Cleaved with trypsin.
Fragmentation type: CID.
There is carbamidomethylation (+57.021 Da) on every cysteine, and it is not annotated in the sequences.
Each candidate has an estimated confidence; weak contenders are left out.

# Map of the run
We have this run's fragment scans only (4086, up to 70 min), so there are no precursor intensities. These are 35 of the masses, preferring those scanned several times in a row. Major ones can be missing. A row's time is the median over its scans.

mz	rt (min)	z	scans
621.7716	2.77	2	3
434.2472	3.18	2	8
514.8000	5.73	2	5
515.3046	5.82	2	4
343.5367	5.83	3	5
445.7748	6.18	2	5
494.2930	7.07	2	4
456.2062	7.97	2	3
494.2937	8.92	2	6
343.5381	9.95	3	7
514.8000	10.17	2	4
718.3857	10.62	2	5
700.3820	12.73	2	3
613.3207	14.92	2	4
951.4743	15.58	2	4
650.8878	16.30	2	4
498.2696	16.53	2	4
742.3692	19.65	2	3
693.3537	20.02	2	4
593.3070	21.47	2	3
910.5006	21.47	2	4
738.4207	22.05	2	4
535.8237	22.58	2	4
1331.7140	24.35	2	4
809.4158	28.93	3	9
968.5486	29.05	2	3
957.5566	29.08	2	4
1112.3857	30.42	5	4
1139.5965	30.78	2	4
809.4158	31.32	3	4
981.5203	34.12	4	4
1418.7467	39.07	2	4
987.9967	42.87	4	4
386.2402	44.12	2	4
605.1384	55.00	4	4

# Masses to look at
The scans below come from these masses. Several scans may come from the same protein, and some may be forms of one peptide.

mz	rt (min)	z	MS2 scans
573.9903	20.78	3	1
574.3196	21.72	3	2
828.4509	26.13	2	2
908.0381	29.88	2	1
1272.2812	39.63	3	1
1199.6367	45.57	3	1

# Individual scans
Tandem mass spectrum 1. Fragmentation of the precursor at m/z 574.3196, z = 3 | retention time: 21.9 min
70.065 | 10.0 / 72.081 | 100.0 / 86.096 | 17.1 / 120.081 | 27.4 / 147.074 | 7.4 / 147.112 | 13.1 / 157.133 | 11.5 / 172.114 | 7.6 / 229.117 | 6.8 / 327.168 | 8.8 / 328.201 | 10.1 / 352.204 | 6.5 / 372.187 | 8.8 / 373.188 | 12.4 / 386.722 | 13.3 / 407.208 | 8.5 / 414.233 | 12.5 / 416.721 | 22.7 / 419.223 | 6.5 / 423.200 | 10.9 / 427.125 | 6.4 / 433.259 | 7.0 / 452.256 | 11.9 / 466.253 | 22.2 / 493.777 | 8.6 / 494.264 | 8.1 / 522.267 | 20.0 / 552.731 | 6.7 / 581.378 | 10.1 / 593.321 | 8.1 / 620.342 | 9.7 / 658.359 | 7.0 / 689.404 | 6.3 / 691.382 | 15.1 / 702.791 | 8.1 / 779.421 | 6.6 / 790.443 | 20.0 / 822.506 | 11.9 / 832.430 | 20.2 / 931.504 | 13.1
Peptide call: VN[Deamidated]AHVPVNVVATIQMK [fair, 75%]
Peak annotations:
70.07 imm(P)
72.08 imm(V)
86.10 imm(L/I)
147.11 y(1)
373.19 int(IQM)
386.72 y(7)-H2O++
414.23 int(ATIQ)
416.72 b(8)++
423.20 b(4)
466.25 b(9)++
493.78 y(9)-NH3++
522.27 b(5)
593.32 b(12)-NH3++
620.34 y(5)
691.38 y(6)
779.42 b(15)-NH3++
790.44 y(7)
832.43 b(8)
931.50 b(9)

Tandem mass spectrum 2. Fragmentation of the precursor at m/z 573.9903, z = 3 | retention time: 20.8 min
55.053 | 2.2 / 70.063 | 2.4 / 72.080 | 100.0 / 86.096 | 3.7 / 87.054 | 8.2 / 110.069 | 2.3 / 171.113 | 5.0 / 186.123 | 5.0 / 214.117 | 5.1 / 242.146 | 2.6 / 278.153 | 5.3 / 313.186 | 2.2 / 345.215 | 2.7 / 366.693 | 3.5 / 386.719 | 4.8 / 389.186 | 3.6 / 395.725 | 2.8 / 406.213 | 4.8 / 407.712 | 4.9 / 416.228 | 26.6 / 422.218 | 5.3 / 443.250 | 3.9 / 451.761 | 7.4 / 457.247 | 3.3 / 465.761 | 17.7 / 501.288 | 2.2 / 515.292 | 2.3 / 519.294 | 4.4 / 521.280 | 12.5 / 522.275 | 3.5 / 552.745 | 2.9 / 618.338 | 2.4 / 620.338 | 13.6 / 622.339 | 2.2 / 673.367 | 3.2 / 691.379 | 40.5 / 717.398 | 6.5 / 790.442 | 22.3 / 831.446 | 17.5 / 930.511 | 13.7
Peptide call: VNAHVPVNVVATIQMK [firm, 99%]
Peak annotations:
70.06 imm(P)
72.08 imm(V)
86.10 imm(L/I)
87.05 imm(N)
110.07 imm(H)
171.11 int(VA)
186.12 a(2)
214.12 b(2)
278.15 y(2)
313.19 int(VNV)
386.72 y(7)-H2O++
389.19 y(3)-NH3
395.73 y(7)++
406.21 y(3)
407.71 b(8)-NH3++
416.23 b(8)++
422.22 b(4)
457.25 b(9)-NH3++
465.76 b(9)++
501.29 y(4)-H2O
515.29 b(10)++
519.29 y(4)
521.28 b(5)
618.34 b(6)
620.34 y(5)
673.37 y(6)-H2O
691.38 y(6)
717.40 b(7)
790.44 y(7)
831.45 b(8)
930.51 b(9)

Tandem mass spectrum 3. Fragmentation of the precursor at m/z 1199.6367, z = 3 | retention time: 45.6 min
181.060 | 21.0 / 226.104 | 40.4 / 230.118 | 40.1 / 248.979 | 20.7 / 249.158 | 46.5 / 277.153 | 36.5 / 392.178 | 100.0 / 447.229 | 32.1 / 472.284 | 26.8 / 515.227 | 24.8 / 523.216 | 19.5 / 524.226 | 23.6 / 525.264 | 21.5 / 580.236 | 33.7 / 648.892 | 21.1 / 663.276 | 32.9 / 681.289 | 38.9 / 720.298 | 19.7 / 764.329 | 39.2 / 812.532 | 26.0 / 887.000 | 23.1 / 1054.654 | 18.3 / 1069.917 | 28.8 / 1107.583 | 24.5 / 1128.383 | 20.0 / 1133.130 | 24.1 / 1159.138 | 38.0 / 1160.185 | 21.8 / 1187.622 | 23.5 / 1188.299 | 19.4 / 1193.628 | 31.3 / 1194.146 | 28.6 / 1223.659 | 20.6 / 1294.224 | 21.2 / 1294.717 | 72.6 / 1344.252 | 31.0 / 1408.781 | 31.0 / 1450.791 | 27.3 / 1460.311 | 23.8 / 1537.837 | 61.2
Peptide call: YLDMGTTQ[Deamidated]VSLATIESILMMTLELEKLVLPSR [speculative, 20%]; alternatively YLDMGTTQVSLATIESILMMTLELEKLVLPSR selected as M+1 [speculative, 20%]
Source protein: LRRC37A/B like protein 1 C-terminal domain-containing protein (LOC100063851, A0A9L0T5T2), if the peptide is right
Peak annotations under the best match:
249.16 a(2)
277.15 b(2)
392.18 b(3)
472.28 y(4)
523.22 b(4)
580.24 b(5)
648.89 y(11)++
663.28 b(6)-H2O
681.29 b(6)
764.33 b(7)-H2O
812.53 y(7)
887.00 y(15)++
1054.65 y(9)
1107.58 y(30)+++
1193.63 parent-H2O+++
1194.15 y(21)++
1294.22 y(23)++
1537.84 y(28)++

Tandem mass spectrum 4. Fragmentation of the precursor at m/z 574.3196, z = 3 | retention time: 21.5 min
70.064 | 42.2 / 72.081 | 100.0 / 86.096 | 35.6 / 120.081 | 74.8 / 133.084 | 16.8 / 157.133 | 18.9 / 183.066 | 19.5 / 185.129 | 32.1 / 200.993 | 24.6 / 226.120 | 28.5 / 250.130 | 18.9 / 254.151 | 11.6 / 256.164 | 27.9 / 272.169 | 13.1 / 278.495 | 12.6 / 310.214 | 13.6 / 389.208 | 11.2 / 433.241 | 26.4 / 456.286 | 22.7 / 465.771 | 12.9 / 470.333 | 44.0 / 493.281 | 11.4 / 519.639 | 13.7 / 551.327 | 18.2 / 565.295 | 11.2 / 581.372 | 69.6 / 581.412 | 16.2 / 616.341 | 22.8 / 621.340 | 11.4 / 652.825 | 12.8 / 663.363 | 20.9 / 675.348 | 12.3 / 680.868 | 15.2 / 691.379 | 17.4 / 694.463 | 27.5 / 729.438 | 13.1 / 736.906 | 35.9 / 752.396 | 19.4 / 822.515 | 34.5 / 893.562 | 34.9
Peptide call: no confident match

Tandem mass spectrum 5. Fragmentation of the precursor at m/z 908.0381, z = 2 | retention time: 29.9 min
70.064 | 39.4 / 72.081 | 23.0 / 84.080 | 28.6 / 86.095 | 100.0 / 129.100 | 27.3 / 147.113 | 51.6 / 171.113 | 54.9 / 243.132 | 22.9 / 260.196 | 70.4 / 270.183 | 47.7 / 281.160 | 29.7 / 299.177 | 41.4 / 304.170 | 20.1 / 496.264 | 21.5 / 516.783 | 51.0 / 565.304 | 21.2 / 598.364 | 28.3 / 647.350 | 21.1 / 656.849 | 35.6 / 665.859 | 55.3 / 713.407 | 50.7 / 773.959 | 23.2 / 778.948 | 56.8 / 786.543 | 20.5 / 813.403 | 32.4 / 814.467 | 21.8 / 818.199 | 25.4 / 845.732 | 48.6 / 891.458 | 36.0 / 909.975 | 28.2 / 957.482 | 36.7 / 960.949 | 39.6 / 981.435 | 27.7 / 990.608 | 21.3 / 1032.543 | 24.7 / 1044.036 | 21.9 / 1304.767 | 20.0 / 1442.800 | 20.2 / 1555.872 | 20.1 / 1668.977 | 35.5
Peptide call: GLTFIRRPRVNSASLK [speculative, 20%]; alternatively KAELIGSLTHKLEILK plus a sodium ion in place of a proton (+21.982 Da), site not determined [speculative, 10%]
Peak annotations under the best match:
70.06 imm(P)
72.08 imm(V)
84.08 imm(K-NH3)
86.10 imm(L/I)
147.11 y(1)
171.11 b(2)
260.20 y(2)
814.47 y(14)-NH3++
1555.87 b(14)
1668.98 b(15)

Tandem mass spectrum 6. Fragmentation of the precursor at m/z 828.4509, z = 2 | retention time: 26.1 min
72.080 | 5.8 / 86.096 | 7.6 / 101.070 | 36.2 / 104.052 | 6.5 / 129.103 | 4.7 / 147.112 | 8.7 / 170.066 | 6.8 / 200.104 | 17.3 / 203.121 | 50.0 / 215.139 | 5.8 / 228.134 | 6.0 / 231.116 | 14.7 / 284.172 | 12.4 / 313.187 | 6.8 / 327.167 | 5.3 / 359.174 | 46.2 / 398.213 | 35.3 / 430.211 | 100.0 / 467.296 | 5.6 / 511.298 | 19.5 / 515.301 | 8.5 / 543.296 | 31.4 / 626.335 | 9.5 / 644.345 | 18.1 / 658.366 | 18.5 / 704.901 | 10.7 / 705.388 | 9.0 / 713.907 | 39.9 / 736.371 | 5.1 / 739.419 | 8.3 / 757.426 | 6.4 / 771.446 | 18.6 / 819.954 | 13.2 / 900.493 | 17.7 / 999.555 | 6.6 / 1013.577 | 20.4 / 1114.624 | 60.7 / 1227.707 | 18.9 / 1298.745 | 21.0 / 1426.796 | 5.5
Peptide call: TTARDPIHPPDPPIK selected as M+1 [tentative, 50%]
Peak annotations:
86.10 imm(L/I)
129.10 y(1)-H2O
147.11 y(1)
900.49 y(8)
1013.58 y(9)

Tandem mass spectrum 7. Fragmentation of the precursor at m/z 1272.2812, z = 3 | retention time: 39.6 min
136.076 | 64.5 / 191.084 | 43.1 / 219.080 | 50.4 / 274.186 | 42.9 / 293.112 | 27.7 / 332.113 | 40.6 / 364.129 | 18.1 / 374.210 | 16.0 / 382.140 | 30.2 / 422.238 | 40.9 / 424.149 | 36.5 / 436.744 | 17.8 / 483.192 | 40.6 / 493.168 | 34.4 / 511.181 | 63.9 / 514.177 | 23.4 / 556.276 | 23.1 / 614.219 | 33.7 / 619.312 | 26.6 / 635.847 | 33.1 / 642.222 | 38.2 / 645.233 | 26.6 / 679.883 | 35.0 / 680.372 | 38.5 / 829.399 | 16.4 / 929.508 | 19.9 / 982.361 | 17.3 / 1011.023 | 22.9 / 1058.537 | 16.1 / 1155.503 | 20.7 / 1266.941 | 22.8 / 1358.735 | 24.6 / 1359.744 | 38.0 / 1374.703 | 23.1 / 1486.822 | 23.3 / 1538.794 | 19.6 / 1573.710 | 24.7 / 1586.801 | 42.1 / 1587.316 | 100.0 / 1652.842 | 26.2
Peptide call: SMYEMPSLEQDLEQLYQELQPLYLN[Deamidated]LHAYVR [fair, 75%]; alternatively SMYEMPSLEQDLEQLYQ[Deamidated]ELQPLYLNLHAYVR [speculative, 5%]
Source protein: Angiotensin-converting enzyme (ACE, F6ZSR4), if the peptide is right
Peak annotations under the best match:
136.08 imm(Y)
191.08 a(2)
219.08 b(2)
274.19 y(2)
293.11 int(YE)
364.13 b(3)-H2O
374.21 int(PLY)
382.14 b(3)
483.19 a(4)
493.17 b(4)-H2O
511.18 b(4)
642.22 b(5)
680.37 y(11)++
929.51 y(15)++
1011.02 y(16)++
1359.74 y(11)
1538.79 y(25)++
1587.32 y(26)++
1652.84 y(27)++

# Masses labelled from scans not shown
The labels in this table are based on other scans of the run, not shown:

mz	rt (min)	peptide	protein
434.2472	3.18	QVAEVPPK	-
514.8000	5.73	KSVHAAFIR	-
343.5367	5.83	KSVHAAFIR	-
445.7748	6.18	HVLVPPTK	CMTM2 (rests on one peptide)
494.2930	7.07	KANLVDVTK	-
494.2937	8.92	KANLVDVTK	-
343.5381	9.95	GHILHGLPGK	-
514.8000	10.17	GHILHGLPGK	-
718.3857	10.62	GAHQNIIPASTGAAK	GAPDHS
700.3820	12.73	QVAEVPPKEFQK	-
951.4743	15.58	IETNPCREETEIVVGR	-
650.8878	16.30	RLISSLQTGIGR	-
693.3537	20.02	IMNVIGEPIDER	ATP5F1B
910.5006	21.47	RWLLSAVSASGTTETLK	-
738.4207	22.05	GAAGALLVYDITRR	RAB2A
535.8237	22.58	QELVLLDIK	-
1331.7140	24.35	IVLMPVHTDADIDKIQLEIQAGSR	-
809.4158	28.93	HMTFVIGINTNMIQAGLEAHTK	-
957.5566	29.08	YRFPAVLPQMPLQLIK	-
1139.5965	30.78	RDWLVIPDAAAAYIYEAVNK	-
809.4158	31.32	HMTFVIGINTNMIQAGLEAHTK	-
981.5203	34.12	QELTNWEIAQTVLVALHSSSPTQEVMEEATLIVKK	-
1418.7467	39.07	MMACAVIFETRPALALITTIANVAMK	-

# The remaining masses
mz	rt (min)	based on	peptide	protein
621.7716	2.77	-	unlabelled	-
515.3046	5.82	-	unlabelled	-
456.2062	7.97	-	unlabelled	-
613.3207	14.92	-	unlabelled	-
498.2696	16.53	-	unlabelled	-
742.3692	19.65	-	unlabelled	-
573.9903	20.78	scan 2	VNAHVPVNVVATIQMK	-
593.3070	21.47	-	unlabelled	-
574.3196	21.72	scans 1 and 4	VN[Deamidated]AHVPVNVVATIQMK (uncertain)	-
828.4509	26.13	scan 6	TTARDPIHPPDPPIK selected as M+1 (uncertain)	-
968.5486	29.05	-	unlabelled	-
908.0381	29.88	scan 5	GLTFIRRPRVNSASLK (only a guess)	-
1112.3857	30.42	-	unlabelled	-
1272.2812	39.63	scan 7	SMYEMPSLEQDLEQLYQELQPLYLN[Deamidated]LHAYVR (uncertain)	ACE, if the peptide is right
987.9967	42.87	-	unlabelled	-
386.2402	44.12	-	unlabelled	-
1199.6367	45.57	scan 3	YLDMGTTQ[Deamidated]VSLATIESILMMTLELEKLVLPSR (only a guess)	LRRC37A/B like protein 1 C-terminal domain-containing protein (A0A9L0T5T2), if the peptide is right
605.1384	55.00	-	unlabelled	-